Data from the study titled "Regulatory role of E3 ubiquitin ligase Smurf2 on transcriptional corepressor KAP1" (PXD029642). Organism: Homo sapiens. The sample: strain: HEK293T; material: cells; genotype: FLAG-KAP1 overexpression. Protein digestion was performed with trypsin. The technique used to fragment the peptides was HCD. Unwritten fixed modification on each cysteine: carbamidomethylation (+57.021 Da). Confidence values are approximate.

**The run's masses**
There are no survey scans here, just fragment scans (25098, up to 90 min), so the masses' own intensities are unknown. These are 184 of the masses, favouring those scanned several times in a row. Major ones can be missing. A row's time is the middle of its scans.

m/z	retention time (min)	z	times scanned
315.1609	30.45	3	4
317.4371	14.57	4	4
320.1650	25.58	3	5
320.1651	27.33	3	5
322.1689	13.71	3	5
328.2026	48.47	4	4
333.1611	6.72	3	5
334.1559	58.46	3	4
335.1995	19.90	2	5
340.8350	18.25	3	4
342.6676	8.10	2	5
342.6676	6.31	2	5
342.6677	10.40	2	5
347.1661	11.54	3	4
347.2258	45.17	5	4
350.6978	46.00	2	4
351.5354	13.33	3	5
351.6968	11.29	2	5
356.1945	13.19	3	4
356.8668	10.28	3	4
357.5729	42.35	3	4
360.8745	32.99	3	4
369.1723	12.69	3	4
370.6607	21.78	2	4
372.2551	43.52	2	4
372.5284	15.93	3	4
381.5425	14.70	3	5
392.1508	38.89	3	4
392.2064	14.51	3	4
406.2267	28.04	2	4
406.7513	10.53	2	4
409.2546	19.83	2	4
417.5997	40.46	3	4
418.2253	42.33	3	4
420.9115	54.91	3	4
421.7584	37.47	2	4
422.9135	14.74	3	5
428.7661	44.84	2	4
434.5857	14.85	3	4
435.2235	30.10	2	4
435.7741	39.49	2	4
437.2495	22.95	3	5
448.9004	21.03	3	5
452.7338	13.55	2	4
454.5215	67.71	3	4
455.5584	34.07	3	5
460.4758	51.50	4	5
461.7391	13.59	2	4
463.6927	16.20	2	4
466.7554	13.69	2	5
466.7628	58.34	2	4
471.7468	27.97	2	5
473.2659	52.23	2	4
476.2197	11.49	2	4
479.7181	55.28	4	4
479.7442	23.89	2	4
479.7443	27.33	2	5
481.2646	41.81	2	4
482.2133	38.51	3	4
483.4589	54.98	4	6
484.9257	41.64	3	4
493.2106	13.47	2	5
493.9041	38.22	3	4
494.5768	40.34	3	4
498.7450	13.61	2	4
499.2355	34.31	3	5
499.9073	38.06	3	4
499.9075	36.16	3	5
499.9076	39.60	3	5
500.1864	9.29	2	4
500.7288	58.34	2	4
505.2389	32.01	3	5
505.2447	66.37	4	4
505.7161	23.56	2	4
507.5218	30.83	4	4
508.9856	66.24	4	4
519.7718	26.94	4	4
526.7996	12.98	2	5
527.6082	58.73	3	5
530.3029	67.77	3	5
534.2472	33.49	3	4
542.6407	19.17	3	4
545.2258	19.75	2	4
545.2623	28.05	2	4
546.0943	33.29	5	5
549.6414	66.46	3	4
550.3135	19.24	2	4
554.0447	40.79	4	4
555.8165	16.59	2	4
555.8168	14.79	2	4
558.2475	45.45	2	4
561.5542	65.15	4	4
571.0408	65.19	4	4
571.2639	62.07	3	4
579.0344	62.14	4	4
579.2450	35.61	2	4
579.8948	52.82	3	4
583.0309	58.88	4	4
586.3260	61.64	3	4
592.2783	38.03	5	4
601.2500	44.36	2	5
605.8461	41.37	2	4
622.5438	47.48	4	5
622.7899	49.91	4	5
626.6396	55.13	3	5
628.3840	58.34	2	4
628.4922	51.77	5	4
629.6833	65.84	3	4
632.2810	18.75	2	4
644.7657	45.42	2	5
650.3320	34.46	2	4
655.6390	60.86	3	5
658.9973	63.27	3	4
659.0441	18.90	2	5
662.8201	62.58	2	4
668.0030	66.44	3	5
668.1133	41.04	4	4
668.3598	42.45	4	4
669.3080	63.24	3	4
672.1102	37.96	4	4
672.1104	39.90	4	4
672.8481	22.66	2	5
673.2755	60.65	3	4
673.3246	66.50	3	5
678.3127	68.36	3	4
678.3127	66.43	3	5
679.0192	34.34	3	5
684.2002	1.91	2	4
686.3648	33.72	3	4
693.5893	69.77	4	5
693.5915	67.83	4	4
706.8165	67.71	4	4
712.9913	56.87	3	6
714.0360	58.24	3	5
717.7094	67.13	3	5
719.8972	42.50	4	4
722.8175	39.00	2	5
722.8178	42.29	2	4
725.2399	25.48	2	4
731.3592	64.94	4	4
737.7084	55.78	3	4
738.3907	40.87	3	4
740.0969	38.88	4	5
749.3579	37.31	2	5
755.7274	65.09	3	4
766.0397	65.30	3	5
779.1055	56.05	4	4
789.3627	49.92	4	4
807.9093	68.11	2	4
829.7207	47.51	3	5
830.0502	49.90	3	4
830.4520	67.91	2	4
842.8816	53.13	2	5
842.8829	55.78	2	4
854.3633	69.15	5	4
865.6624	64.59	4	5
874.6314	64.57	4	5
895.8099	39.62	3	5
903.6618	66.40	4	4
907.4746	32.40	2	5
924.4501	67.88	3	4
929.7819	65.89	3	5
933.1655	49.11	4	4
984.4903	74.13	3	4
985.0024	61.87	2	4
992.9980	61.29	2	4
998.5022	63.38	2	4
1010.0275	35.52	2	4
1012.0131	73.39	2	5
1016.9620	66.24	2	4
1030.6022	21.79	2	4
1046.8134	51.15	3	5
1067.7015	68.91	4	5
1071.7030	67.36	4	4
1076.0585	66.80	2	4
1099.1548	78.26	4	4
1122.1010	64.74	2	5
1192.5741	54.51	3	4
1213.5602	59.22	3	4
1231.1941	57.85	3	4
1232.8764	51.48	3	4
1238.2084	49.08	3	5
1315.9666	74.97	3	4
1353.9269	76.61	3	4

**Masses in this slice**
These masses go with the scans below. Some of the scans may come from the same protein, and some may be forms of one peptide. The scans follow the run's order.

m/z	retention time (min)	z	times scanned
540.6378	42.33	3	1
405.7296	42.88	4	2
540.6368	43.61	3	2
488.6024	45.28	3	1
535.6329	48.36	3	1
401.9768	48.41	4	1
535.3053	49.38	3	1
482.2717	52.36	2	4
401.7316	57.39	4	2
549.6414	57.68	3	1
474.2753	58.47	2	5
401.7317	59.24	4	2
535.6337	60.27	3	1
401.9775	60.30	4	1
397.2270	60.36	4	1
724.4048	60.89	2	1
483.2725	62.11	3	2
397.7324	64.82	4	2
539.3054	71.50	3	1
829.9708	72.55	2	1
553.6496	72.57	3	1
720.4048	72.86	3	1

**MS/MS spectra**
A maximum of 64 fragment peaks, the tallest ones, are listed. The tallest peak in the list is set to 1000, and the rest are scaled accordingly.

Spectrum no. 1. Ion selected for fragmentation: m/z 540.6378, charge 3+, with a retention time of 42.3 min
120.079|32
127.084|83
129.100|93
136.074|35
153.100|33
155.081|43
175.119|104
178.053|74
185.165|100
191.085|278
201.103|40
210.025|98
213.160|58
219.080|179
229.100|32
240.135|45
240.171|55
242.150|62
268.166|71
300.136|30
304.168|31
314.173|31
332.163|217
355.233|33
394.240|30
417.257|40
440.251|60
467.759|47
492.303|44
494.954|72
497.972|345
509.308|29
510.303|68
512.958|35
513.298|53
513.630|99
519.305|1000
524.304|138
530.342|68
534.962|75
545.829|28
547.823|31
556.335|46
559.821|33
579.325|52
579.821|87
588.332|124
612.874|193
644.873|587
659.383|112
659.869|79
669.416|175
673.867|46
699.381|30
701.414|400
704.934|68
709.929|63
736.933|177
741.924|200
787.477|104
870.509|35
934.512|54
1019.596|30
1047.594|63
Sequence: M(ox)AILQIM(ox)KELNKR 99%
Peaks accounted for:
120.079|32 unknown
127.084|83 unknown
129.100|93 unknown
136.074|35 unknown
153.100|33 unknown
155.081|43 b2-CH4SO
175.119|104 y1
178.053|74 unknown
185.165|100 unknown
191.085|278 a2
201.103|40 unknown
210.025|98 unknown
213.160|58 unknown
219.080|179 b2
229.100|32 unknown
240.135|45 unknown
240.171|55 unknown
242.150|62 internal-LQ
268.166|71 b3-CH4SO
300.136|30 unknown
304.168|31 a3
314.173|31 unknown
332.163|217 b3
355.233|33 internal-ILQ
394.240|30 y6++
417.257|40 y3
440.251|60 unknown
467.759|47 y7++
492.303|44 y8-CH4SO++
494.954|72 unknown
497.972|345 unknown
509.308|29 b5-CH4SO
510.303|68 unknown
512.958|35 unknown
513.298|53 unknown
513.630|99 unknown
519.305|1000 precursor-CH4SO+++
524.304|138 y8++
530.342|68 y4
534.962|75 precursor-NH3+++
545.829|28 unknown
547.823|31 unknown
556.335|46 y9-CH4SO++
559.821|33 unknown
579.325|52 y9-H2O++
579.821|87 y9-NH3++
588.332|124 y9++
612.874|193 y10-CH4SO++
644.873|587 y10++
659.383|112 y5
659.869|79 unknown
669.416|175 y11-CH4SO++
673.867|46 unknown
699.381|30 unknown
701.414|400 y11++
704.934|68 y12-CH4SO++
709.929|63 unknown
736.933|177 y12++
741.924|200 unknown
787.477|104 y6
870.509|35 y7-CH4SO
934.512|54 y7
1019.596|30 unknown
1047.594|63 y8

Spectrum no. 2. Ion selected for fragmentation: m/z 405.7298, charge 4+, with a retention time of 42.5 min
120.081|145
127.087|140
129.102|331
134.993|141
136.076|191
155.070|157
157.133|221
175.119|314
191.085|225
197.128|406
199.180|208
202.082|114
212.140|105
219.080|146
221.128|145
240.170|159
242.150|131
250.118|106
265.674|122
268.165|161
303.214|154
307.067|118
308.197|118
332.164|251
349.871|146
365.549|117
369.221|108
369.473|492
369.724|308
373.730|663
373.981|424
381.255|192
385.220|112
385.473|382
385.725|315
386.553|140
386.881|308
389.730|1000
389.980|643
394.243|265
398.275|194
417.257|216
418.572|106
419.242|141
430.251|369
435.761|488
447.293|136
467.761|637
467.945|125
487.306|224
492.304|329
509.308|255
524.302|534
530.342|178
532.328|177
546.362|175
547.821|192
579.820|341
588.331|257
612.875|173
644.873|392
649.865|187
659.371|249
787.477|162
The same neutral mass as scan 1, at another charge and at about the same time. Shared peaks include that scan's y3, y4, y6, y6++, y7++, y8++, y9++ and y10++.
Sequence: M(ox)AILQIM(ox)KELNKR 99%
Peaks accounted for:
120.081|145 unknown
127.087|140 unknown
129.102|331 unknown
134.993|141 unknown
136.076|191 unknown
155.070|157 unknown
157.133|221 unknown
175.119|314 y1
191.085|225 a2
197.128|406 unknown
199.180|208 unknown
202.082|114 unknown
212.140|105 unknown
219.080|146 b2
221.128|145 unknown
240.170|159 unknown
242.150|131 unknown
250.118|106 unknown
265.674|122 y4++
268.165|161 b3-CH4SO
303.214|154 y2
307.067|118 unknown
308.197|118 unknown
332.164|251 b3
349.871|146 y8+++
365.549|117 unknown
369.221|108 unknown
369.473|492 unknown
369.724|308 unknown
373.730|663 unknown
373.981|424 unknown
381.255|192 unknown
385.220|112 unknown
385.473|382 unknown
385.725|315 y6-NH3++
386.553|140 unknown
386.881|308 unknown
389.730|1000 precursor-CH4SO++++
389.980|643 precursor-CH4SO++++ M+1
394.243|265 y6++
398.275|194 unknown
417.257|216 y3
418.572|106 unknown
419.242|141 unknown
430.251|369 y10+++
435.761|488 y7-CH4SO++
447.293|136 unknown
467.761|637 y7++
467.945|125 y11+++
487.306|224 unknown
492.304|329 y8-CH4SO++
509.308|255 b5-CH4SO
524.302|534 y8++
530.342|178 y4
532.328|177 unknown
546.362|175 unknown
547.821|192 unknown
579.820|341 y9-NH3++
588.331|257 y9++
612.875|173 y10-CH4SO++
644.873|392 y10++
649.865|187 unknown
659.371|249 unknown
787.477|162 y6

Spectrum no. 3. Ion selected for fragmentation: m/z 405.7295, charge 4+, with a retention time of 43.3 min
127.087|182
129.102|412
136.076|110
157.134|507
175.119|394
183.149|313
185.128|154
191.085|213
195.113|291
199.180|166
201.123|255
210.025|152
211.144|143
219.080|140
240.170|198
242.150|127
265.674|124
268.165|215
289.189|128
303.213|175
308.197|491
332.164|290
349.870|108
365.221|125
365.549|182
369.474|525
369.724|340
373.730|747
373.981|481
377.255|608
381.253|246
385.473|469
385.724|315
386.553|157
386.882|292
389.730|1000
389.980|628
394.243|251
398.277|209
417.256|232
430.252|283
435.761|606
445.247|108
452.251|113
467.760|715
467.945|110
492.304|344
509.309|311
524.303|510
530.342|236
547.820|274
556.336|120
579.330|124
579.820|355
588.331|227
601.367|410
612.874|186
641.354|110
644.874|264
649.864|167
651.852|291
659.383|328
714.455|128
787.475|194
The same precursor as scan 2. Shared peaks include scan 2's y6++, y7++, y8++, y8+++, y9++, y10++, y10+++ and y11+++.
Sequence: M(ox)AILQIM(ox)KELNKR 99%
Peaks accounted for:
127.087|182 unknown
129.102|412 unknown
136.076|110 unknown
157.134|507 unknown
175.119|394 y1
183.149|313 unknown
185.128|154 unknown
191.085|213 a2
195.113|291 unknown
199.180|166 unknown
201.123|255 unknown
210.025|152 unknown
211.144|143 unknown
219.080|140 b2
240.170|198 unknown
242.150|127 unknown
265.674|124 y4++
268.165|215 b3-CH4SO
289.189|128 unknown
303.213|175 y2
308.197|491 unknown
332.164|290 b3
349.870|108 y8+++
365.221|125 unknown
365.549|182 unknown
369.474|525 unknown
369.724|340 unknown
373.730|747 unknown
373.981|481 unknown
377.255|608 unknown
381.253|246 unknown
385.473|469 unknown
385.724|315 unknown
386.553|157 unknown
386.882|292 unknown
389.730|1000 precursor-CH4SO++++
389.980|628 precursor-CH4SO++++ M+1
394.243|251 y6++
398.277|209 unknown
417.256|232 y3
430.252|283 y10+++
435.761|606 y7-CH4SO++
445.247|108 b4
452.251|113 unknown
467.760|715 y7++
467.945|110 y11+++
492.304|344 y8-CH4SO++
509.309|311 b5-CH4SO
524.303|510 y8++
530.342|236 y4
547.820|274 unknown
556.336|120 y9-CH4SO++
579.330|124 y9-H2O++
579.820|355 y9-NH3++
588.331|227 y9++
601.367|410 unknown
612.874|186 y10-CH4SO++
641.354|110 unknown
644.874|264 y10++
649.864|167 unknown
651.852|291 unknown
659.383|328 y5
714.455|128 unknown
787.475|194 y6

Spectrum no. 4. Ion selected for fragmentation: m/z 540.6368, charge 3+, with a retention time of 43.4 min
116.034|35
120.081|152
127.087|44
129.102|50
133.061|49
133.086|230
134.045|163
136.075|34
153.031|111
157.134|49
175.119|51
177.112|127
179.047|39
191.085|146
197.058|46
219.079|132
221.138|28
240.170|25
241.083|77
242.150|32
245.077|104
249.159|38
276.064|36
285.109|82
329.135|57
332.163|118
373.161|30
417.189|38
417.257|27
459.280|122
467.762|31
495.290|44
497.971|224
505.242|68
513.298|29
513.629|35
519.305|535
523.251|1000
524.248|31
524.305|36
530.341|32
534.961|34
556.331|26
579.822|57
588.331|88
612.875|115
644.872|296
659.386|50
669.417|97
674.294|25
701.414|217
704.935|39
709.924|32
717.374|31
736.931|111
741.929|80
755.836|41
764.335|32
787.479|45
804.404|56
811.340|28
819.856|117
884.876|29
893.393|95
The same neutral mass as scan 3, in a different charge state and at about the same time. Recurring here: that scan's y3, y4, y5, y6, y7++, y8++, y9++ and y10++.
Sequence: M(ox)AILQIM(ox)KELNKR 99%
Peaks accounted for:
116.034|35 unknown
120.081|152 unknown
127.087|44 unknown
129.102|50 unknown
133.061|49 unknown
133.086|230 unknown
134.045|163 unknown
136.075|34 unknown
153.031|111 unknown
157.134|49 unknown
175.119|51 y1
177.112|127 unknown
179.047|39 unknown
191.085|146 a2
197.058|46 unknown
219.079|132 b2
221.138|28 unknown
240.170|25 unknown
241.083|77 unknown
242.150|32 unknown
245.077|104 unknown
249.159|38 unknown
276.064|36 unknown
285.109|82 unknown
329.135|57 unknown
332.163|118 b3
373.161|30 unknown
417.189|38 unknown
417.257|27 y3
459.280|122 unknown
467.762|31 y7++
495.290|44 unknown
497.971|224 unknown
505.242|68 unknown
513.298|29 unknown
513.629|35 unknown
519.305|535 precursor-CH4SO+++
523.251|1000 unknown
524.248|31 unknown
524.305|36 y8++
530.341|32 y4
534.961|34 precursor-NH3+++
556.331|26 y9-CH4SO++
579.822|57 y9-NH3++
588.331|88 y9++
612.875|115 y10-CH4SO++
644.872|296 y10++
659.386|50 y5
669.417|97 y11-CH4SO++
674.294|25 unknown
701.414|217 y11++
704.935|39 y12-CH4SO++
709.924|32 unknown
717.374|31 unknown
736.931|111 y12++
741.929|80 unknown
755.836|41 unknown
764.335|32 unknown
787.479|45 y6
804.404|56 unknown
811.340|28 unknown
819.856|117 unknown
884.876|29 unknown
893.393|95 unknown

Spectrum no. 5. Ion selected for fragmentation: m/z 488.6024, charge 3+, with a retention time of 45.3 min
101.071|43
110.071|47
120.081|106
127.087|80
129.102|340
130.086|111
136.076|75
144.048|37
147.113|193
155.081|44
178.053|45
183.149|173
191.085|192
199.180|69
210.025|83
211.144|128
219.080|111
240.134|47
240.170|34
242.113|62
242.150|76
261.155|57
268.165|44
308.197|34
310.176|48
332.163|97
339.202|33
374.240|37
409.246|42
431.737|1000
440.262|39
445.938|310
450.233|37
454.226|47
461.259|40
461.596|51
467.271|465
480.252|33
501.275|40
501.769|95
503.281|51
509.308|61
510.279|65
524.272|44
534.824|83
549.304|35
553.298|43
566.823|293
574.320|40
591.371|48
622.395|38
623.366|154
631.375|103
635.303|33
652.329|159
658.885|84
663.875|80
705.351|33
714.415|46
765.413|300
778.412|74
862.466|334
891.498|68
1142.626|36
Against scan 4, this peptide measures about 156.10 Da lighter. Shared peaks include scan 4's b2 and b3. Moved by the same mass, divided by the ion's charge: scan 4's y3 to 261.155 (y2 here), y4 to 374.240 (y3 here), y5 to 503.281 (y4 here), y6 to 631.375 (y5 here), y9++ to 510.279 (y8++ here).
Sequence: M(ox)AILQIM(ox)KELNK 99%
Peaks accounted for:
101.071|43 imm. Q
110.071|47 unknown
120.081|106 unknown
127.087|80 unknown
129.102|340 y1-H2O
130.086|111 y1-NH3
136.076|75 unknown
144.048|37 unknown
147.113|193 y1
155.081|44 b2-CH4SO
178.053|45 unknown
183.149|173 unknown
191.085|192 a2
199.180|69 unknown
210.025|83 unknown
211.144|128 unknown
219.080|111 b2
240.134|47 unknown
240.170|34 unknown
242.113|62 unknown
242.150|76 unknown
261.155|57 y2
268.165|44 b3-CH4SO
308.197|34 unknown
310.176|48 unknown
332.163|97 b3
339.202|33 unknown
374.240|37 y3
409.246|42 unknown
431.737|1000 unknown
440.262|39 unknown
445.938|310 unknown
450.233|37 unknown
454.226|47 unknown
461.259|40 unknown
461.596|51 unknown
467.271|465 precursor-CH4SO+++
480.252|33 unknown
501.275|40 y8-H2O++
501.769|95 y8-NH3++
503.281|51 y4
509.308|61 b5-CH4SO
510.279|65 y8++
524.272|44 unknown
534.824|83 y9-CH4SO++
549.304|35 unknown
553.298|43 unknown
566.823|293 y9++
574.320|40 unknown
591.371|48 unknown
622.395|38 b6-CH4SO
623.366|154 y10++
631.375|103 y5
635.303|33 unknown
652.329|159 unknown
658.885|84 y11++
663.875|80 unknown
705.351|33 unknown
714.415|46 y6-CH4SO
765.413|300 unknown
778.412|74 y6
862.466|334 unknown
891.498|68 y7
1142.626|36 unknown

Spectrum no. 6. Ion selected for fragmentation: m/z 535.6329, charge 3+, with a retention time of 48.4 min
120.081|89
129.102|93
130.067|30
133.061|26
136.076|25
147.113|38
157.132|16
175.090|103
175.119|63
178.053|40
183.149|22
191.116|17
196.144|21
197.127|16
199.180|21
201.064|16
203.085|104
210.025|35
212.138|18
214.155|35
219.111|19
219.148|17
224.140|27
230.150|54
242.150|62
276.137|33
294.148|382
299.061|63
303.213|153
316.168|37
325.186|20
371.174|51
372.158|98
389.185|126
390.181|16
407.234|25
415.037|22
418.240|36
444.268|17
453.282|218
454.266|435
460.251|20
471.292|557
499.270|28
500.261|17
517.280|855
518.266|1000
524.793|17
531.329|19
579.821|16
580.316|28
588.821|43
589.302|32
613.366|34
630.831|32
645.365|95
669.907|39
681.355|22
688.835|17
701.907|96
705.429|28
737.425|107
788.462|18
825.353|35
Sequence: MAILQIM(ox)KELN(deam)KR 99%
Peaks accounted for:
120.081|89 unknown
129.102|93 unknown
130.067|30 unknown
133.061|26 unknown
136.076|25 unknown
147.113|38 unknown
157.132|16 unknown
175.090|103 a2
175.119|63 y1
178.053|40 unknown
183.149|22 unknown
191.116|17 unknown
196.144|21 unknown
197.127|16 unknown
199.180|21 unknown
201.064|16 unknown
203.085|104 b2
210.025|35 unknown
212.138|18 unknown
214.155|35 unknown
219.111|19 unknown
219.148|17 unknown
224.140|27 unknown
230.150|54 unknown
242.150|62 unknown
276.137|33 unknown
294.148|382 unknown
299.061|63 unknown
303.213|153 y2
316.168|37 b3
325.186|20 unknown
371.174|51 unknown
372.158|98 unknown
389.185|126 unknown
390.181|16 unknown
407.234|25 unknown
415.037|22 unknown
418.240|36 y3
444.268|17 unknown
453.282|218 unknown
454.266|435 unknown
460.251|20 unknown
471.292|557 unknown
499.270|28 unknown
500.261|17 unknown
517.280|855 unknown
518.266|1000 unknown
524.793|17 y8++
531.329|19 y4
579.821|16 y9-H2O++
580.316|28 unknown
588.821|43 y9++
589.302|32 unknown
613.366|34 y10-CH4SO++
630.831|32 unknown
645.365|95 y10++
669.907|39 y11-CH4SO++
681.355|22 unknown
688.835|17 unknown
701.907|96 y11++
705.429|28 y12-CH4SO++
737.425|107 y12++
788.462|18 y6
825.353|35 unknown

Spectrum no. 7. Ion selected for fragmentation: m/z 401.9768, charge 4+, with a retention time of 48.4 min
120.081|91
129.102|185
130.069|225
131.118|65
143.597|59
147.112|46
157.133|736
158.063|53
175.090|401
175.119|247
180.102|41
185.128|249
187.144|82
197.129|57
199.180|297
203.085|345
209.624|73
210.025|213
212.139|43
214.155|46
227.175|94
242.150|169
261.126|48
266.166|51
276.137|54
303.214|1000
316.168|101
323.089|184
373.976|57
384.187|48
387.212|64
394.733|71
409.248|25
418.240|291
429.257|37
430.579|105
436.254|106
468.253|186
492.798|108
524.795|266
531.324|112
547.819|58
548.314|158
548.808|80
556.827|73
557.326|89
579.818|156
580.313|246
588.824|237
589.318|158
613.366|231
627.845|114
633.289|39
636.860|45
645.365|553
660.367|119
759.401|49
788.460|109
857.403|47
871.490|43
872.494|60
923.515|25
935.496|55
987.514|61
The same neutral mass as scan 6, at another charge and at about the same time. Shared peaks include that scan's y1, y2, y3, y4, y6, y8++, y9++ and y10++.
Sequence: MAILQIM(ox)KELN(deam)KR 99%
Peaks accounted for:
120.081|91 unknown
129.102|185 unknown
130.069|225 unknown
131.118|65 unknown
143.597|59 y2-NH3++
147.112|46 unknown
157.133|736 internal-AI-CO
158.063|53 unknown
175.090|401 a2
175.119|247 y1
180.102|41 unknown
185.128|249 internal-AI
187.144|82 unknown
197.129|57 unknown
199.180|297 internal-IL-CO
203.085|345 b2
209.624|73 y3++
210.025|213 unknown
212.139|43 unknown
214.155|46 internal-LQ-CO
227.175|94 internal-IL
242.150|169 internal-LQ
261.126|48 internal-IM(ox)
266.166|51 y4++
276.137|54 internal-M(ox)K
303.214|1000 y2
316.168|101 b3
323.089|184 unknown
373.976|57 unknown
384.187|48 unknown
387.212|64 unknown
394.733|71 y6++
409.248|25 unknown
418.240|291 y3
429.257|37 b4
430.579|105 y10+++
436.254|106 y7-CH4SO++
468.253|186 y7++
492.798|108 y8-CH4SO++
524.795|266 y8++
531.324|112 y4
547.819|58 unknown
548.314|158 unknown
548.808|80 unknown
556.827|73 y9-CH4SO++
557.326|89 y9-CH4SO++ M+1
579.818|156 y9-H2O++
580.313|246 y9-NH3++
588.824|237 y9++
589.318|158 unknown
613.366|231 y10-CH4SO++
627.845|114 unknown
633.289|39 unknown
636.860|45 unknown
645.365|553 y10++
660.367|119 y5
759.401|49 unknown
788.460|109 y6
857.403|47 unknown
871.490|43 unknown
872.494|60 unknown
923.515|25 unknown
935.496|55 y7
987.514|61 unknown

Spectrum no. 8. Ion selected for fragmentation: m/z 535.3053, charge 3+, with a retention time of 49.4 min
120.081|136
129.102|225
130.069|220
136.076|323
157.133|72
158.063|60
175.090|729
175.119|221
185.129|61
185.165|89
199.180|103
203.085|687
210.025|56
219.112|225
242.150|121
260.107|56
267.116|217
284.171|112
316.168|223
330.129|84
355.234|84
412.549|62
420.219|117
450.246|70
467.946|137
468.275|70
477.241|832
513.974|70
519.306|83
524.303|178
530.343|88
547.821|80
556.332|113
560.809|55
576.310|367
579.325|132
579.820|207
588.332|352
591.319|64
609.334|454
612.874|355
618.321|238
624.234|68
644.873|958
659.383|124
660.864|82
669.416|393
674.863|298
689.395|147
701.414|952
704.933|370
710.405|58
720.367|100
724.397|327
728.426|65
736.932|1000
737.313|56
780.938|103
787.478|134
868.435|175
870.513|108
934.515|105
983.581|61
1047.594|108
Relative to scan 4, this peptide measures about 15.99 Da lighter. Shared peaks include scan 4's y4, y5, y6, y8++, y9++, y10++, y11++ and y12++. Moved by the same mass: that scan's b2 to 203.085, b3 to 316.168.
Sequence: MAILQIM(ox)KELNKR 99%
Peaks accounted for:
120.081|136 unknown
129.102|225 unknown
130.069|220 unknown
136.076|323 unknown
157.133|72 internal-AI-CO
158.063|60 unknown
175.090|729 a2
175.119|221 y1
185.129|61 internal-AI
185.165|89 unknown
199.180|103 unknown
203.085|687 b2
210.025|56 unknown
219.112|225 unknown
242.150|121 internal-LQ
260.107|56 unknown
267.116|217 unknown
284.171|112 unknown
316.168|223 b3
330.129|84 unknown
355.234|84 internal-ILQ
412.549|62 unknown
420.219|117 unknown
450.246|70 unknown
467.946|137 y11+++
468.275|70 unknown
477.241|832 unknown
513.974|70 precursor-CH4SO+++
519.306|83 unknown
524.303|178 y8++
530.343|88 y4
547.821|80 unknown
556.332|113 y9-CH4SO++
560.809|55 unknown
576.310|367 unknown
579.325|132 y9-H2O++
579.820|207 y9-NH3++
588.332|352 y9++
591.319|64 unknown
609.334|454 unknown
612.874|355 y10-CH4SO++
618.321|238 unknown
624.234|68 unknown
644.873|958 y10++
659.383|124 y5
660.864|82 unknown
669.416|393 y11-CH4SO++
674.863|298 unknown
689.395|147 unknown
701.414|952 y11++
704.933|370 y12-CH4SO++
710.405|58 unknown
720.367|100 unknown
724.397|327 unknown
728.426|65 y12-NH3++
736.932|1000 y12++
737.313|56 unknown
780.938|103 unknown
787.478|134 y6
868.435|175 unknown
870.513|108 y7-CH4SO
934.515|105 y7
983.581|61 unknown
1047.594|108 y8
Another precursor seems to contribute: DAKLDKAQIHDLVLVGGSTR, charge 4, m/z 534.80; its peaks: y4 420.219, y5 477.241, y6 576.310, y7 689.395

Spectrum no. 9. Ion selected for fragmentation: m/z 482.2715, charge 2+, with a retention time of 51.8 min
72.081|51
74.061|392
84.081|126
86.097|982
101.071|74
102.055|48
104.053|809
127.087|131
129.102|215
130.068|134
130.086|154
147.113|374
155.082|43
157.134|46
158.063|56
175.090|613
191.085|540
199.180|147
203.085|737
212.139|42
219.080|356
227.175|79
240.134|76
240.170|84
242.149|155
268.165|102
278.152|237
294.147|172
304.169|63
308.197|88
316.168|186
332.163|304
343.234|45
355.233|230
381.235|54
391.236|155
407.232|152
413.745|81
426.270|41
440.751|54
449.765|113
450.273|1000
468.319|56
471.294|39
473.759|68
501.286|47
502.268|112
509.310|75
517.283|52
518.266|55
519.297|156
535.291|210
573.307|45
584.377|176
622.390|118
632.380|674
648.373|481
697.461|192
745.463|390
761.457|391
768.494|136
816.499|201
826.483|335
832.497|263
Relative to scan 5, this peptide measures about 500.26 Da lighter. Recurring here: that scan's b2, b3 and y1. Moved by the same mass: scan 5's y6 to 278.152 (y2 here), y7 to 391.236 (y3 here).
Sequence: M(ox)AILQIMK 80%; alternatively MAILQIM(ox)K 20%
Fragments explained for the first candidate:
72.081|51 unknown
74.061|392 unknown
84.081|126 imm. K-NH3
86.097|982 imm. L/I
101.071|74 imm. Q
102.055|48 unknown
104.053|809 imm. M
127.087|131 unknown
129.102|215 y1-H2O
130.068|134 unknown
130.086|154 y1-NH3
147.113|374 y1
155.082|43 b2-CH4SO
157.134|46 unknown
158.063|56 unknown
175.090|613 unknown
191.085|540 a2
199.180|147 internal-IL-CO
203.085|737 unknown
212.139|42 unknown
219.080|356 b2
227.175|79 internal-IL
240.134|76 unknown
240.170|84 unknown
242.149|155 internal-LQ
268.165|102 b3-CH4SO
278.152|237 y2
294.147|172 unknown
304.169|63 a3
308.197|88 unknown
316.168|186 unknown
332.163|304 b3
343.234|45 unknown
355.233|230 internal-ILQ
381.235|54 unknown
391.236|155 y3
407.232|152 unknown
413.745|81 unknown
426.270|41 internal-AILQ
440.751|54 unknown
449.765|113 unknown
450.273|1000 precursor-CH4SO++
468.319|56 internal-ILQI
471.294|39 unknown
473.759|68 precursor-NH3++
501.286|47 y4-H2O
502.268|112 y4-NH3
509.310|75 b5-CH4SO
517.283|52 unknown
518.266|55 unknown
519.297|156 y4
535.291|210 unknown
573.307|45 b5
584.377|176 unknown
622.390|118 b6-CH4SO
632.380|674 y5
648.373|481 unknown
697.461|192 unknown
745.463|390 y6
761.457|391 unknown
768.494|136 unknown
816.499|201 y7
826.483|335 unknown
832.497|263 unknown

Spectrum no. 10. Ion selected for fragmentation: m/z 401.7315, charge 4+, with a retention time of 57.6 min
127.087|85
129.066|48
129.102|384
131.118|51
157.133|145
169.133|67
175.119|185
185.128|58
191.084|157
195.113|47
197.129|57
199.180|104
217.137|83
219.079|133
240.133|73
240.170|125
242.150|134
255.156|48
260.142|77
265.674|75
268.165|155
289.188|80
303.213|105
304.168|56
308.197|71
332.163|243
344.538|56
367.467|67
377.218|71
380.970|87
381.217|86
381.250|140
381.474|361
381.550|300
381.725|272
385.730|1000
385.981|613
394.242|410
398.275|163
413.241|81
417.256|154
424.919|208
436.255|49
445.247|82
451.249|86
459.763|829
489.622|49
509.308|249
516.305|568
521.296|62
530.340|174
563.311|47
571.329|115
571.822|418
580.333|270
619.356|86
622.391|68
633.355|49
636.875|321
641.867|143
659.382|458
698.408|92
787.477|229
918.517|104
Same neutral mass as scan 8, in a different charge state, but 8 min later. A modification may sit on another residue here, which would move the fragments between the two sites. Shared peaks include that scan's y1, y4, y5 and y6.
Sequence: M(ox)AILQIMKELNKR 99%
Peaks accounted for:
127.087|85 unknown
129.066|48 unknown
129.102|384 unknown
131.118|51 unknown
157.133|145 internal-AI-CO
169.133|67 unknown
175.119|185 y1
185.128|58 internal-AI
191.084|157 a2
195.113|47 unknown
197.129|57 unknown
199.180|104 unknown
217.137|83 unknown
219.079|133 b2
240.133|73 unknown
240.170|125 unknown
242.150|134 internal-LQ
255.156|48 unknown
260.142|77 internal-MK
265.674|75 y4++
268.165|155 b3-CH4SO
289.188|80 unknown
303.213|105 y2
304.168|56 a3
308.197|71 unknown
332.163|243 b3
344.538|56 y8+++
367.467|67 unknown
377.218|71 unknown
380.970|87 unknown
381.217|86 unknown
381.250|140 b4-CH4SO
381.474|361 unknown
381.550|300 unknown
381.725|272 unknown
385.730|1000 y6-NH3++
385.981|613 unknown
394.242|410 y6++
398.275|163 unknown
413.241|81 unknown
417.256|154 y3
424.919|208 y10+++
436.255|49 unknown
445.247|82 b4
451.249|86 y7-NH3++
459.763|829 y7++
489.622|49 unknown
509.308|249 b5-CH4SO
516.305|568 y8++
521.296|62 unknown
530.340|174 y4
563.311|47 unknown
571.329|115 y9-H2O++
571.822|418 y9-NH3++
580.333|270 y9++
619.356|86 unknown
622.391|68 b6-CH4SO
633.355|49 unknown
636.875|321 y10++
641.867|143 unknown
659.382|458 y5
698.408|92 unknown
787.477|229 y6
918.517|104 y7

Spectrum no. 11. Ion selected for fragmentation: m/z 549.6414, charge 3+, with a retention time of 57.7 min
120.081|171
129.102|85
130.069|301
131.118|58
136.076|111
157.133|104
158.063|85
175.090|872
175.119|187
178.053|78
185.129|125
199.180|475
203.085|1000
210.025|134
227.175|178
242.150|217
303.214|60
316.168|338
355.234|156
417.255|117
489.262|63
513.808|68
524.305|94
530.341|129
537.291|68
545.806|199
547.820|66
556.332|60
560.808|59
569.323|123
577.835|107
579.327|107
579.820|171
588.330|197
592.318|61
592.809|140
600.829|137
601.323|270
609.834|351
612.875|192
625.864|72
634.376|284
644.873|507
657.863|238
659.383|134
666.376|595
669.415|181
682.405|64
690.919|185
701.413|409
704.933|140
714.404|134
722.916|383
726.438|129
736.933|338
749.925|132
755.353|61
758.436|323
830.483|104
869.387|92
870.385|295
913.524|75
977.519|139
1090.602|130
Against scan 1, this peptide measures about 27.01 Da heavier. Shared peaks include that scan's y1, y3, y4 and y5.
Sequence: MAILQIM(ox)K(carb)ELNKR 90%
Peaks accounted for:
120.081|171 unknown
129.102|85 unknown
130.069|301 unknown
131.118|58 unknown
136.076|111 unknown
157.133|104 internal-AI-CO
158.063|85 unknown
175.090|872 a2
175.119|187 y1
178.053|78 unknown
185.129|125 internal-AI
199.180|475 internal-IL-CO
203.085|1000 b2
210.025|134 unknown
227.175|178 internal-IL
242.150|217 internal-LQ
303.214|60 y2
316.168|338 b3
355.234|156 internal-ILQ
417.255|117 y3
489.262|63 y7++
513.808|68 y8-CH4SO++
524.305|94 unknown
530.341|129 y4
537.291|68 y8-NH3++
545.806|199 y8++
547.820|66 unknown
556.332|60 unknown
560.808|59 unknown
569.323|123 unknown
577.835|107 y9-CH4SO++
579.327|107 unknown
579.820|171 unknown
588.330|197 unknown
592.318|61 unknown
592.809|140 unknown
600.829|137 y9-H2O++
601.323|270 y9-NH3++
609.834|351 y9++
612.875|192 unknown
625.864|72 unknown
634.376|284 y10-CH4SO++
644.873|507 unknown
657.863|238 y10-NH3++
659.383|134 y5
666.376|595 y10++
669.415|181 unknown
682.405|64 unknown
690.919|185 y11-CH4SO++
701.413|409 unknown
704.933|140 unknown
714.404|134 y11-NH3++
722.916|383 y11++
726.438|129 y12-CH4SO++
736.933|338 unknown
749.925|132 y12-NH3++
755.353|61 unknown
758.436|323 y12++
830.483|104 y6
869.387|92 unknown
870.385|295 unknown
913.524|75 y7-CH4SO
977.519|139 y7
1090.602|130 y8

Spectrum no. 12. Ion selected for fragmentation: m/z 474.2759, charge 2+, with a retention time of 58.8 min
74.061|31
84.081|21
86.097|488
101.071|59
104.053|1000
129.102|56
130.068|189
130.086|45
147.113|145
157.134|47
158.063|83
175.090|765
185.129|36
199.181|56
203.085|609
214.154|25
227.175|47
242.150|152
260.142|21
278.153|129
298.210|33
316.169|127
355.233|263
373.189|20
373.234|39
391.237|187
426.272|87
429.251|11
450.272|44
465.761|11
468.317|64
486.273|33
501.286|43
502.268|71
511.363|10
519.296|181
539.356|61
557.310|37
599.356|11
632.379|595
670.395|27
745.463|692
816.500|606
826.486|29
Against scan 8, the neutral mass is about 656.36 Da lighter. Shared peaks include scan 8's b2 and b3. Moved by the same mass, divided by the ion's charge: scan 8's y7 to 278.153 (y2 here), y8 to 391.237 (y3 here), y11++ to 373.234 (y6++ here).
Sequence: MAILQIMK 99%
Peaks accounted for:
74.061|31 unknown
84.081|21 imm. K-NH3
86.097|488 imm. L/I
101.071|59 imm. Q
104.053|1000 imm. M
129.102|56 y1-H2O
130.068|189 unknown
130.086|45 y1-NH3
147.113|145 y1
157.134|47 internal-AI-CO
158.063|83 unknown
175.090|765 a2
185.129|36 internal-AI
199.181|56 internal-IL-CO
203.085|609 b2
214.154|25 internal-LQ-CO
227.175|47 internal-IL
242.150|152 internal-LQ
260.142|21 y2-H2O
278.153|129 y2
298.210|33 internal-AIL
316.169|127 b3
355.233|263 internal-ILQ
373.189|20 internal-QIM
373.234|39 y6++
391.237|187 y3
426.272|87 internal-AILQ
429.251|11 b4
450.272|44 unknown
465.761|11 precursor-NH3++
468.317|64 internal-ILQI
486.273|33 internal-LQIM
501.286|43 y4-H2O
502.268|71 y4-NH3
511.363|10 unknown
519.296|181 y4
539.356|61 unknown
557.310|37 b5
599.356|11 unknown
632.379|595 y5
670.395|27 b6
745.463|692 y6
816.500|606 y7
826.486|29 unknown

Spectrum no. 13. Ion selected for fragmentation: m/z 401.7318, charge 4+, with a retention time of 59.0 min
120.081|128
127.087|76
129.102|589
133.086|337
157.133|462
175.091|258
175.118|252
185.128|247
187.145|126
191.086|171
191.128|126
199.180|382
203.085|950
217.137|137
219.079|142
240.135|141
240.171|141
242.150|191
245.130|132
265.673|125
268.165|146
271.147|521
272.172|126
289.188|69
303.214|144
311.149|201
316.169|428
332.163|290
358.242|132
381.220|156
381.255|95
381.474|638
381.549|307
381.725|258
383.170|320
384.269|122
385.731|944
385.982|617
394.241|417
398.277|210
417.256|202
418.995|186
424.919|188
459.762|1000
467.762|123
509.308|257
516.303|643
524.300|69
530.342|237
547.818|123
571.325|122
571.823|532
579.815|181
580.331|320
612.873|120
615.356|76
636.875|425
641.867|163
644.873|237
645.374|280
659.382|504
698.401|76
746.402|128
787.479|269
The same precursor as scan 10. Recurring here: that scan's y5, y6, y6++, y7++, y8++, y9++, y10++ and y10+++.
Sequence: M(ox)AILQIMKELNKR 95%
Peaks accounted for:
120.081|128 unknown
127.087|76 unknown
129.102|589 unknown
133.086|337 unknown
157.133|462 unknown
175.091|258 unknown
175.118|252 y1
185.128|247 unknown
187.145|126 unknown
191.086|171 a2
191.128|126 unknown
199.180|382 unknown
203.085|950 unknown
217.137|137 unknown
219.079|142 b2
240.135|141 unknown
240.171|141 unknown
242.150|191 unknown
245.130|132 unknown
265.673|125 y4++
268.165|146 b3-CH4SO
271.147|521 unknown
272.172|126 unknown
289.188|69 unknown
303.214|144 y2
311.149|201 unknown
316.169|428 unknown
332.163|290 b3
358.242|132 unknown
381.220|156 unknown
381.255|95 unknown
381.474|638 unknown
381.549|307 unknown
381.725|258 unknown
383.170|320 unknown
384.269|122 unknown
385.731|944 y6-NH3++
385.982|617 unknown
394.241|417 y6++
398.277|210 unknown
417.256|202 y3
418.995|186 unknown
424.919|188 y10+++
459.762|1000 y7++
467.762|123 unknown
509.308|257 b5-CH4SO
516.303|643 y8++
524.300|69 unknown
530.342|237 y4
547.818|123 unknown
571.325|122 y9-H2O++
571.823|532 y9-NH3++
579.815|181 unknown
580.331|320 y9++
612.873|120 unknown
615.356|76 unknown
636.875|425 y10++
641.867|163 unknown
644.873|237 unknown
645.374|280 unknown
659.382|504 y5
698.401|76 unknown
746.402|128 unknown
787.479|269 y6

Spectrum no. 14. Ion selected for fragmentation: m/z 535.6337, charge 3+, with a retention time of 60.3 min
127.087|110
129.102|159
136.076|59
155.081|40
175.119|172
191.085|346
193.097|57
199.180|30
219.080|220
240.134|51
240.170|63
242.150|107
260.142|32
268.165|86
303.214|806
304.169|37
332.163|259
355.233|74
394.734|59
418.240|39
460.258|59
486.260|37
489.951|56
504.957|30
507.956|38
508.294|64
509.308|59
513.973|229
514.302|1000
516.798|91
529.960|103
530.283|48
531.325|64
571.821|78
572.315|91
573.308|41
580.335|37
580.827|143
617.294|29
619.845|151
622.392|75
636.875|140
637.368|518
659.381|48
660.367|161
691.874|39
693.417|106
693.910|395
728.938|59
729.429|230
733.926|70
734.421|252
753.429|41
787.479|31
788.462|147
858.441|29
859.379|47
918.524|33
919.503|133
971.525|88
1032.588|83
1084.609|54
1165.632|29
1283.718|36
Same neutral mass as scan 7, in a different charge state, but 12 min later. A modification may sit on another residue here, which would move the fragments between the two sites. Recurring here: that scan's y1, y2, y3, y4, y5, y6 and y6++.
Sequence: M(ox)AILQIMKELN(deam)KR 99%
Peaks accounted for:
127.087|110 unknown
129.102|159 unknown
136.076|59 unknown
155.081|40 b2-CH4SO
175.119|172 y1
191.085|346 a2
193.097|57 unknown
199.180|30 unknown
219.080|220 b2
240.134|51 unknown
240.170|63 unknown
242.150|107 internal-LQ
260.142|32 internal-MK
268.165|86 b3-CH4SO
303.214|806 y2
304.169|37 a3
332.163|259 b3
355.233|74 internal-ILQ
394.734|59 y6++
418.240|39 y3
460.258|59 y7++
486.260|37 unknown
489.951|56 unknown
504.957|30 unknown
507.956|38 unknown
508.294|64 unknown
509.308|59 b5-CH4SO
513.973|229 unknown
514.302|1000 y4-NH3
516.798|91 y8++
529.960|103 precursor-NH3+++
530.283|48 unknown
531.325|64 y4
571.821|78 y9-H2O++
572.315|91 y9-NH3++
573.308|41 b5
580.335|37 unknown
580.827|143 y9++
617.294|29 unknown
619.845|151 unknown
622.392|75 b6-CH4SO
636.875|140 unknown
637.368|518 y10++
659.381|48 unknown
660.367|161 y5
691.874|39 unknown
693.417|106 unknown
693.910|395 y11++
728.938|59 unknown
729.429|230 y12++
733.926|70 unknown
734.421|252 unknown
753.429|41 b7-CH4SO
787.479|31 unknown
788.462|147 y6
858.441|29 unknown
859.379|47 unknown
918.524|33 unknown
919.503|133 y7
971.525|88 unknown
1032.588|83 y8
1084.609|54 unknown
1165.632|29 unknown
1283.718|36 unknown

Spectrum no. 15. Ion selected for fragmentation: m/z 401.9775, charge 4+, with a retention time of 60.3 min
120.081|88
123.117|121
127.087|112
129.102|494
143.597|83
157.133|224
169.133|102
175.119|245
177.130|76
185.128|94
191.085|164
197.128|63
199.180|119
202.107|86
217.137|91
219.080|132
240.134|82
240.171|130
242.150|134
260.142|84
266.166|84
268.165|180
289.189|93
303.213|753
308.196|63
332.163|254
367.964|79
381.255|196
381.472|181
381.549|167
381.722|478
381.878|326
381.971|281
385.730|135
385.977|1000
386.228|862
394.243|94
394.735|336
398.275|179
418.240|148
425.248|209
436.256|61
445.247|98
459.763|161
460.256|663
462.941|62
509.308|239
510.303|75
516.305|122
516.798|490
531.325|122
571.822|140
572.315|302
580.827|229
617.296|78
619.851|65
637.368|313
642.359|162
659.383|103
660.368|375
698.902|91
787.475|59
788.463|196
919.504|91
Same neutral mass as scan 14, at another charge and at about the same time. Shared peaks include scan 14's y5, y6, y6++, y7, y7++, y8++, y9++ and y10++.
Sequence: M(ox)AILQIMKELN(deam)KR 99%
Peaks accounted for:
120.081|88 unknown
123.117|121 unknown
127.087|112 unknown
129.102|494 unknown
143.597|83 y2-NH3++
157.133|224 internal-AI-CO
169.133|102 unknown
175.119|245 y1
177.130|76 unknown
185.128|94 internal-AI
191.085|164 a2
197.128|63 unknown
199.180|119 unknown
202.107|86 unknown
217.137|91 unknown
219.080|132 b2
240.134|82 unknown
240.171|130 unknown
242.150|134 internal-LQ
260.142|84 internal-MK
266.166|84 y4++
268.165|180 b3-CH4SO
289.189|93 unknown
303.213|753 y2
308.196|63 unknown
332.163|254 b3
367.964|79 unknown
381.255|196 unknown
381.472|181 unknown
381.549|167 unknown
381.722|478 unknown
381.878|326 unknown
381.971|281 unknown
385.730|135 y6-H2O++
385.977|1000 precursor-CH4SO++++
386.228|862 precursor-CH4SO++++ M+1
394.243|94 unknown
394.735|336 y6++
398.275|179 unknown
418.240|148 y3
425.248|209 y10+++
436.256|61 unknown
445.247|98 b4
459.763|161 unknown
460.256|663 y7++
462.941|62 y11+++
509.308|239 b5-CH4SO
510.303|75 unknown
516.305|122 unknown
516.798|490 y8++
531.325|122 y4
571.822|140 y9-H2O++
572.315|302 y9-NH3++
580.827|229 y9++
617.296|78 unknown
619.851|65 unknown
637.368|313 y10++
642.359|162 y5-H2O
659.383|103 unknown
660.368|375 y5
698.902|91 unknown
787.475|59 unknown
788.463|196 y6
919.504|91 y7

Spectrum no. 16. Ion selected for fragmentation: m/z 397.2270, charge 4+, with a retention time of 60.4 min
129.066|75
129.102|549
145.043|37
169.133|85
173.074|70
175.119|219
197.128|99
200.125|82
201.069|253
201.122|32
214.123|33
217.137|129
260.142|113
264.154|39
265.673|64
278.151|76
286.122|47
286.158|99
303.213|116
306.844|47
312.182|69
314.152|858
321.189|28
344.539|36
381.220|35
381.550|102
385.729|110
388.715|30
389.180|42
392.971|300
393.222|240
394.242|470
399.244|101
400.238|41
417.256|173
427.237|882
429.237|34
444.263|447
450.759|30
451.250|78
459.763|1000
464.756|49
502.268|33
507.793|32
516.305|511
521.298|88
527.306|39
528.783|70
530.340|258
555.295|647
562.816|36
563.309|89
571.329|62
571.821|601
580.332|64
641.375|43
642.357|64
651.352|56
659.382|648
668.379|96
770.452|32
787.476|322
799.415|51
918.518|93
Sequence: not identified

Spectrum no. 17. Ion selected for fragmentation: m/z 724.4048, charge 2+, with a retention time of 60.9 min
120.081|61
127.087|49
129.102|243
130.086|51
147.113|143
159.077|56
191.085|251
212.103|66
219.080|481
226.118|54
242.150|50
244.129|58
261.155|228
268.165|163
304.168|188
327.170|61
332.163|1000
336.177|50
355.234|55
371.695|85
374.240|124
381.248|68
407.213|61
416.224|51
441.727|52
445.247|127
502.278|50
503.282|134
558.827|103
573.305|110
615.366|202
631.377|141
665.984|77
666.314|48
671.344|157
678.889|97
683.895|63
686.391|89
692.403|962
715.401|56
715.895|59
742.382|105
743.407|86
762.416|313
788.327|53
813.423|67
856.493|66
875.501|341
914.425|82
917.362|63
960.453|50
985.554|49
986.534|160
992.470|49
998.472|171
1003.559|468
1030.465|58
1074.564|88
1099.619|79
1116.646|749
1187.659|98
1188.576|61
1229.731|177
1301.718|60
Compared with scan 5, this peptide measures about 15.99 Da lighter. The peaks in common include scan 5's b2, b3, y1, y2, y3, y4 and y5. Moved by the same mass, divided by the ion's charge: that scan's y6 to 762.416, y7 to 875.501, y9++ to 558.827, y10++ to 615.366.
Sequence: M(ox)AILQIMKELNK 99%
Peaks accounted for:
120.081|61 unknown
127.087|49 unknown
129.102|243 y1-H2O
130.086|51 y1-NH3
147.113|143 y1
159.077|56 unknown
191.085|251 a2
212.103|66 unknown
219.080|481 b2
226.118|54 unknown
242.150|50 internal-LQ
244.129|58 y2-NH3
261.155|228 y2
268.165|163 b3-CH4SO
304.168|188 a3
327.170|61 unknown
332.163|1000 b3
336.177|50 unknown
355.234|55 internal-ILQ
371.695|85 unknown
374.240|124 y3
381.248|68 b4-CH4SO
407.213|61 unknown
416.224|51 unknown
441.727|52 unknown
445.247|127 b4
502.278|50 unknown
503.282|134 y4
558.827|103 y9++
573.305|110 b5
615.366|202 y10++
631.377|141 y5
665.984|77 unknown
666.314|48 unknown
671.344|157 unknown
678.889|97 unknown
683.895|63 unknown
686.391|89 b6
692.403|962 precursor-CH4SO++
715.401|56 precursor-H2O++
715.895|59 precursor-NH3++
742.382|105 unknown
743.407|86 unknown
762.416|313 y6
788.327|53 unknown
813.423|67 unknown
856.493|66 unknown
875.501|341 y7
914.425|82 unknown
917.362|63 unknown
960.453|50 unknown
985.554|49 y8-H2O
986.534|160 y8-NH3
992.470|49 unknown
998.472|171 unknown
1003.559|468 y8
1030.465|58 unknown
1074.564|88 b9
1099.619|79 y9-NH3
1116.646|749 y9
1187.659|98 b10
1188.576|61 unknown
1229.731|177 y10
1301.718|60 unknown

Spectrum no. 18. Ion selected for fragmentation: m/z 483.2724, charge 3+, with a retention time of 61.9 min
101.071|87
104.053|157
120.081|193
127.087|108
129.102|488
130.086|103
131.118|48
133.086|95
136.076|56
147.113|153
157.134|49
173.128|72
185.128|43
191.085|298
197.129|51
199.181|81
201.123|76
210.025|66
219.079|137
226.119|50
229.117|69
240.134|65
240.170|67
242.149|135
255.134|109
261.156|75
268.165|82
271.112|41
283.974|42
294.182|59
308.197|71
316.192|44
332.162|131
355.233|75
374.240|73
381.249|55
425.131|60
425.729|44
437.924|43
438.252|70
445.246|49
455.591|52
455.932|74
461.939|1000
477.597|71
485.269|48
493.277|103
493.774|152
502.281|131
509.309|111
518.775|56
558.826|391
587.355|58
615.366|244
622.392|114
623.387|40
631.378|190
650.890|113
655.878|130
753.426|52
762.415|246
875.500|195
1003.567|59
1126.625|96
The same neutral mass as scan 17, at another charge. Recurring here: that scan's y2, y3, y5, y6, y7, y8, y9++ and y10++.
Sequence: M(ox)AILQIMKELNK 99%
Peaks accounted for:
101.071|87 imm. Q
104.053|157 imm. M
120.081|193 unknown
127.087|108 unknown
129.102|488 y1-H2O
130.086|103 y1-NH3
131.118|48 unknown
133.086|95 unknown
136.076|56 unknown
147.113|153 y1
157.134|49 internal-AI-CO
173.128|72 unknown
185.128|43 internal-AI
191.085|298 a2
197.129|51 unknown
199.181|81 unknown
201.123|76 unknown
210.025|66 unknown
219.079|137 b2
226.119|50 unknown
229.117|69 unknown
240.134|65 unknown
240.170|67 unknown
242.149|135 internal-LQ
255.134|109 unknown
261.156|75 y2
268.165|82 b3-CH4SO
271.112|41 unknown
283.974|42 unknown
294.182|59 unknown
308.197|71 unknown
316.192|44 y5++
332.162|131 b3
355.233|75 internal-ILQ
374.240|73 y3
381.249|55 b4-CH4SO
425.131|60 unknown
425.729|44 unknown
437.924|43 unknown
438.252|70 y7++
445.246|49 b4
455.591|52 unknown
455.932|74 unknown
461.939|1000 precursor-CH4SO+++
477.597|71 precursor-NH3+++
485.269|48 y4-H2O
493.277|103 y8-H2O++
493.774|152 y8-NH3++
502.281|131 y8++
509.309|111 b5-CH4SO
518.775|56 unknown
558.826|391 y9++
587.355|58 unknown
615.366|244 y10++
622.392|114 b6-CH4SO
623.387|40 unknown
631.378|190 y5
650.890|113 y11++
655.878|130 unknown
753.426|52 b7-CH4SO
762.415|246 y6
875.500|195 y7
1003.567|59 y8
1126.625|96 unknown

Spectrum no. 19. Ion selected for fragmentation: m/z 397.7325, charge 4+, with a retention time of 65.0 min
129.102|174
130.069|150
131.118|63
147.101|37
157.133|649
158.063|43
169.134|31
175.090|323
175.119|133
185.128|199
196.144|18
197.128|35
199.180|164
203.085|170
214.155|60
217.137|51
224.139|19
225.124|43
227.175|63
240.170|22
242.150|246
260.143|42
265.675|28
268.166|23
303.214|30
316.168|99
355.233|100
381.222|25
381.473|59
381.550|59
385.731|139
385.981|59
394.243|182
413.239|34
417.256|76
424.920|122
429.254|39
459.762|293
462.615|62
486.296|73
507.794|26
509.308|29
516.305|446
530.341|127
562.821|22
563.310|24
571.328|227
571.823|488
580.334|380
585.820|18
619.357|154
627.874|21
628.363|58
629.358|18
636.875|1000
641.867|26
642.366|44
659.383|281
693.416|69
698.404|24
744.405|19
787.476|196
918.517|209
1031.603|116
Against scan 8, this peptide measures about 15.99 Da lighter. The peaks in common include that scan's b2, b3, y1, y4, y5 and y6. Moved by the same mass, divided by the ion's charge: scan 8's y7 to 918.517, y8 to 1031.603, y8++ to 516.305, y9++ to 580.334, y10++ to 636.875.
Sequence: MAILQIMKELNKR 99%
Peaks accounted for:
129.102|174 unknown
130.069|150 unknown
131.118|63 unknown
147.101|37 unknown
157.133|649 internal-AI-CO
158.063|43 unknown
169.134|31 unknown
175.090|323 a2
175.119|133 y1
185.128|199 internal-AI
196.144|18 unknown
197.128|35 unknown
199.180|164 internal-IL-CO
203.085|170 b2
214.155|60 internal-LQ-CO
217.137|51 unknown
224.139|19 unknown
225.124|43 unknown
227.175|63 internal-IL
240.170|22 unknown
242.150|246 internal-LQ
260.143|42 internal-MK
265.675|28 y4++
268.166|23 unknown
303.214|30 y2
316.168|99 b3
355.233|100 internal-ILQ
381.222|25 unknown
381.473|59 unknown
381.550|59 unknown
385.731|139 y6-NH3++
385.981|59 unknown
394.243|182 y6++
413.239|34 unknown
417.256|76 y3
424.920|122 y10+++
429.254|39 b4
459.762|293 y7++
462.615|62 y11+++
486.296|73 y12+++
507.794|26 y8-NH3++
509.308|29 unknown
516.305|446 y8++
530.341|127 y4
562.821|22 unknown
563.310|24 unknown
571.328|227 y9-H2O++
571.823|488 y9-NH3++
580.334|380 y9++
585.820|18 unknown
619.357|154 unknown
627.874|21 y10-H2O++
628.363|58 y10-NH3++
629.358|18 unknown
636.875|1000 y10++
641.867|26 unknown
642.366|44 unknown
659.383|281 y5
693.416|69 y11++
698.404|24 unknown
744.405|19 unknown
787.476|196 y6
918.517|209 y7
1031.603|116 y8

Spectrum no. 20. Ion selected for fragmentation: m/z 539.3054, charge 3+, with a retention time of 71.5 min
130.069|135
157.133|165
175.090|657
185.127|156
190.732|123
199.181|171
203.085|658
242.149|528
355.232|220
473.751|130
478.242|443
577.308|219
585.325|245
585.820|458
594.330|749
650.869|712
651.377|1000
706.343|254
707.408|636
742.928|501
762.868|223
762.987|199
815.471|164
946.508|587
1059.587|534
Compared with scan 19, the neutral mass is about 27.99 Da heavier. Recurring here: that scan's b2. Shifted by that mass, divided by the ion's charge: scan 19's y6 to 815.471, y7 to 946.508, y7++ to 473.751, y8 to 1059.587, y9++ to 594.330.
Sequence: MAILQIMK(fo)ELNKR 50%; alternatively MAILQIMKELNK(fo)R 30%; alternatively something else 20%
Fragments explained for the first candidate:
130.069|135 unknown
157.133|165 internal-AI-CO
175.090|657 a2
185.127|156 internal-AI
190.732|123 unknown
199.181|171 unknown
203.085|658 b2
242.149|528 internal-LQ
355.232|220 internal-ILQ
473.751|130 y7++
478.242|443 unknown
577.308|219 unknown
585.325|245 y9-H2O++
585.820|458 y9-NH3++
594.330|749 y9++
650.869|712 y10++
651.377|1000 unknown
706.343|254 unknown
707.408|636 y11++
742.928|501 y12++
762.868|223 unknown
762.987|199 unknown
815.471|164 y6
946.508|587 y7
1059.587|534 y8

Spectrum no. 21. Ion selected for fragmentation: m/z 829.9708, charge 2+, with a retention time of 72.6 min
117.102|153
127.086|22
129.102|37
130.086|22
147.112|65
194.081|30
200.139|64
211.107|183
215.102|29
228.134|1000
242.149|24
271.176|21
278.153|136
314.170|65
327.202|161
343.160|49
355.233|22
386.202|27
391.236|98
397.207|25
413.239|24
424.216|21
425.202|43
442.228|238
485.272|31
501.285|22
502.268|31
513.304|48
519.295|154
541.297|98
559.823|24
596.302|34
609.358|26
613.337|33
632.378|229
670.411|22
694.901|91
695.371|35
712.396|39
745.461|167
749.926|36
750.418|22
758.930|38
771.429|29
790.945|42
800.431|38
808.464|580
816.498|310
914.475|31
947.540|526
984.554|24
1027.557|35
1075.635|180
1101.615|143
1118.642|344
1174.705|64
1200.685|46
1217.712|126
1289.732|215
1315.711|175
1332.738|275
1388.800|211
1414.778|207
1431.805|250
Compared with scan 12, this peptide measures about 711.39 Da heavier. Recurring here: that scan's y1, y2, y3, y4, y5, y6 and y7. Moved by the same mass: scan 12's b2 to 914.475 (b8 here), b3 to 1027.557 (b9 here).
Sequence: VQVDVK(carb)MAILQIMK 90%
Peaks accounted for:
117.102|153 unknown
127.086|22 unknown
129.102|37 y1-H2O
130.086|22 y1-NH3
147.112|65 y1
194.081|30 unknown
200.139|64 a2
211.107|183 b2-NH3
215.102|29 internal-VD
228.134|1000 b2
242.149|24 internal-LQ
271.176|21 internal-VK(carb)
278.153|136 y2
314.170|65 internal-VDV
327.202|161 b3
343.160|49 internal-QVD
355.233|22 internal-ILQ
386.202|27 internal-DVK(carb)
391.236|98 y3
397.207|25 unknown
413.239|24 unknown
424.216|21 b4-H2O
425.202|43 b4-NH3
442.228|238 b4
485.272|31 internal-VDVK(carb)
501.285|22 y4-H2O
502.268|31 y4-NH3
513.304|48 a5
519.295|154 y4
541.297|98 b5
559.823|24 y9++
596.302|34 unknown
609.358|26 y10++
613.337|33 unknown
632.378|229 y5
670.411|22 unknown
694.901|91 unknown
695.371|35 b6-NH3
712.396|39 b6
745.461|167 y6
749.926|36 unknown
750.418|22 unknown
758.930|38 unknown
771.429|29 y13-H2O++
790.945|42 unknown
800.431|38 unknown
808.464|580 unknown
816.498|310 y7
914.475|31 b8
947.540|526 y8
984.554|24 unknown
1027.557|35 b9
1075.635|180 unknown
1101.615|143 y9-NH3
1118.642|344 y9
1174.705|64 unknown
1200.685|46 y10-NH3
1217.712|126 y10
1289.732|215 unknown
1315.711|175 y11-NH3
1332.738|275 y11
1388.800|211 unknown
1414.778|207 y12-NH3
1431.805|250 y12

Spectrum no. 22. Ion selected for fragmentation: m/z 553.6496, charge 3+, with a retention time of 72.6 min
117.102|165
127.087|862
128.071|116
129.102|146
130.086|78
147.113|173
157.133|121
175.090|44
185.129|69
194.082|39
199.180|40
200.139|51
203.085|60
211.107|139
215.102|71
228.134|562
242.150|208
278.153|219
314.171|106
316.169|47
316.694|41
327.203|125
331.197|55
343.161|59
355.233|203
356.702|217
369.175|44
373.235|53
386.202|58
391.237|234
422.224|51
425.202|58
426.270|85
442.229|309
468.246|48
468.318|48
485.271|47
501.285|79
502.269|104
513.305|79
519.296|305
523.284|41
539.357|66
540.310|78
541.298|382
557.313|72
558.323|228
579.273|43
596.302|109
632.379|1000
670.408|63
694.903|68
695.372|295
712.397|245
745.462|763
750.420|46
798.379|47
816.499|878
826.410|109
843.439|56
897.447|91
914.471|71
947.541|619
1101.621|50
Sequence: not identified

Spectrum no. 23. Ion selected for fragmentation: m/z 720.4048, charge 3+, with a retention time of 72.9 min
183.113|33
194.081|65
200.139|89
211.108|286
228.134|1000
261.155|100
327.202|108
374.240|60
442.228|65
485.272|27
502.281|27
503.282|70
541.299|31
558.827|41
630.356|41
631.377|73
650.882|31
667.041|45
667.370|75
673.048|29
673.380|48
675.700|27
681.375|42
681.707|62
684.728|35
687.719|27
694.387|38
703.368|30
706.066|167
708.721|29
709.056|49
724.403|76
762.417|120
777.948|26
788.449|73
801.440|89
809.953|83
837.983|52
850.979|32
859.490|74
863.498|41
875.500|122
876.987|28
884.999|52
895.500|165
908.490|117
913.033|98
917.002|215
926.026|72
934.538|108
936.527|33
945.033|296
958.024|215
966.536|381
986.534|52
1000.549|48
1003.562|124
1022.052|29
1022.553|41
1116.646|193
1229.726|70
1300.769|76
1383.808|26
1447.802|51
Compared with scan 21, this peptide measures about 500.27 Da heavier. Shared peaks include scan 21's b2, b3, b4 and b5. Shifted by that mass, divided by the ion's charge: that scan's y8 to 1447.802 (y12 here), y9++ to 809.953 (y13++ here), y10++ to 859.490 (y14++ here).
Sequence: VQVDVK(carb)M(ox)AILQIMKELNK 90%
Peaks accounted for:
183.113|33 unknown
194.081|65 unknown
200.139|89 a2
211.108|286 b2-NH3
228.134|1000 b2
261.155|100 y2
327.202|108 b3
374.240|60 y3
442.228|65 b4
485.272|27 y4-H2O
502.281|27 y8++
503.282|70 y4
541.299|31 b5
558.827|41 y9++
630.356|41 unknown
631.377|73 y5
650.882|31 y11++
667.041|45 unknown
667.370|75 unknown
673.048|29 unknown
673.380|48 unknown
675.700|27 unknown
681.375|42 unknown
681.707|62 unknown
684.728|35 unknown
687.719|27 unknown
694.387|38 b6-H2O
703.368|30 unknown
706.066|167 unknown
708.721|29 unknown
709.056|49 unknown
724.403|76 y12++
762.417|120 y6
777.948|26 unknown
788.449|73 unknown
801.440|89 y13-NH3++
809.953|83 y13++
837.983|52 unknown
850.979|32 y14-NH3++
859.490|74 y14++
863.498|41 unknown
875.500|122 y7
876.987|28 unknown
884.999|52 y15-CH4SO++
895.500|165 unknown
908.490|117 y15-NH3++
913.033|98 unknown
917.002|215 y15++
926.026|72 unknown
934.538|108 y16-CH4SO++
936.527|33 unknown
945.033|296 unknown
958.024|215 y16-NH3++
966.536|381 y16++
986.534|52 y8-NH3
1000.549|48 unknown
1003.562|124 y8
1022.052|29 y17-NH3++
1022.553|41 y17-NH3++ M+1
1116.646|193 y9
1229.726|70 y10
1300.769|76 y11
1383.808|26 y12-CH4SO
1447.802|51 y12

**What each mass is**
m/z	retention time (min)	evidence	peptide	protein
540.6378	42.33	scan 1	M(ox)AILQIM(ox)KELNKR	TRIM28
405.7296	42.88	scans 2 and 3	M(ox)AILQIM(ox)KELNKR	TRIM28
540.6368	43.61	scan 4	M(ox)AILQIM(ox)KELNKR	TRIM28
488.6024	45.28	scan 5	M(ox)AILQIM(ox)KELNK	TRIM28
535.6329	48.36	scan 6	MAILQIM(ox)KELN(deam)KR	TRIM28
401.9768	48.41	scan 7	MAILQIM(ox)KELN(deam)KR	TRIM28
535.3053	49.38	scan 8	MAILQIM(ox)KELNKR	TRIM28
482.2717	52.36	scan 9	M(ox)AILQIMK (site uncertain)	TRIM28
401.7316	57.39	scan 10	M(ox)AILQIMKELNKR	TRIM28
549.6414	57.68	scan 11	MAILQIM(ox)K(carb)ELNKR	TRIM28
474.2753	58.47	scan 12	MAILQIMK	TRIM28
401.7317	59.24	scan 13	M(ox)AILQIMKELNKR	TRIM28
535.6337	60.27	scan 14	M(ox)AILQIMKELN(deam)KR	TRIM28
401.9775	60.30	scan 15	M(ox)AILQIMKELN(deam)KR	TRIM28
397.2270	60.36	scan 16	unlabelled	-
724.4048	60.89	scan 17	M(ox)AILQIMKELNK	TRIM28
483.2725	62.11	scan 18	M(ox)AILQIMKELNK	TRIM28
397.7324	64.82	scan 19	MAILQIMKELNKR	TRIM28
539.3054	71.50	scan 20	MAILQIMK(fo)ELNKR (site uncertain)	TRIM28
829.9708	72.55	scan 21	VQVDVK(carb)MAILQIMK	TRIM28
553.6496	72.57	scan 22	unlabelled	-
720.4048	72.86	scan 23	VQVDVK(carb)M(ox)AILQIMKELNK	TRIM28

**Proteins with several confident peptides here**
- Scans 1, 2, 3, 4, 5, 6, 7, 8, 9, 10, 11, 12, 13, 14, 15, 17, 18, 19, 20, 21 and 23: 5 peptides of Transcription intermediary factor 1-beta (TRIM28, Q13263). These scans cover residues 291-309 of its 835 residues.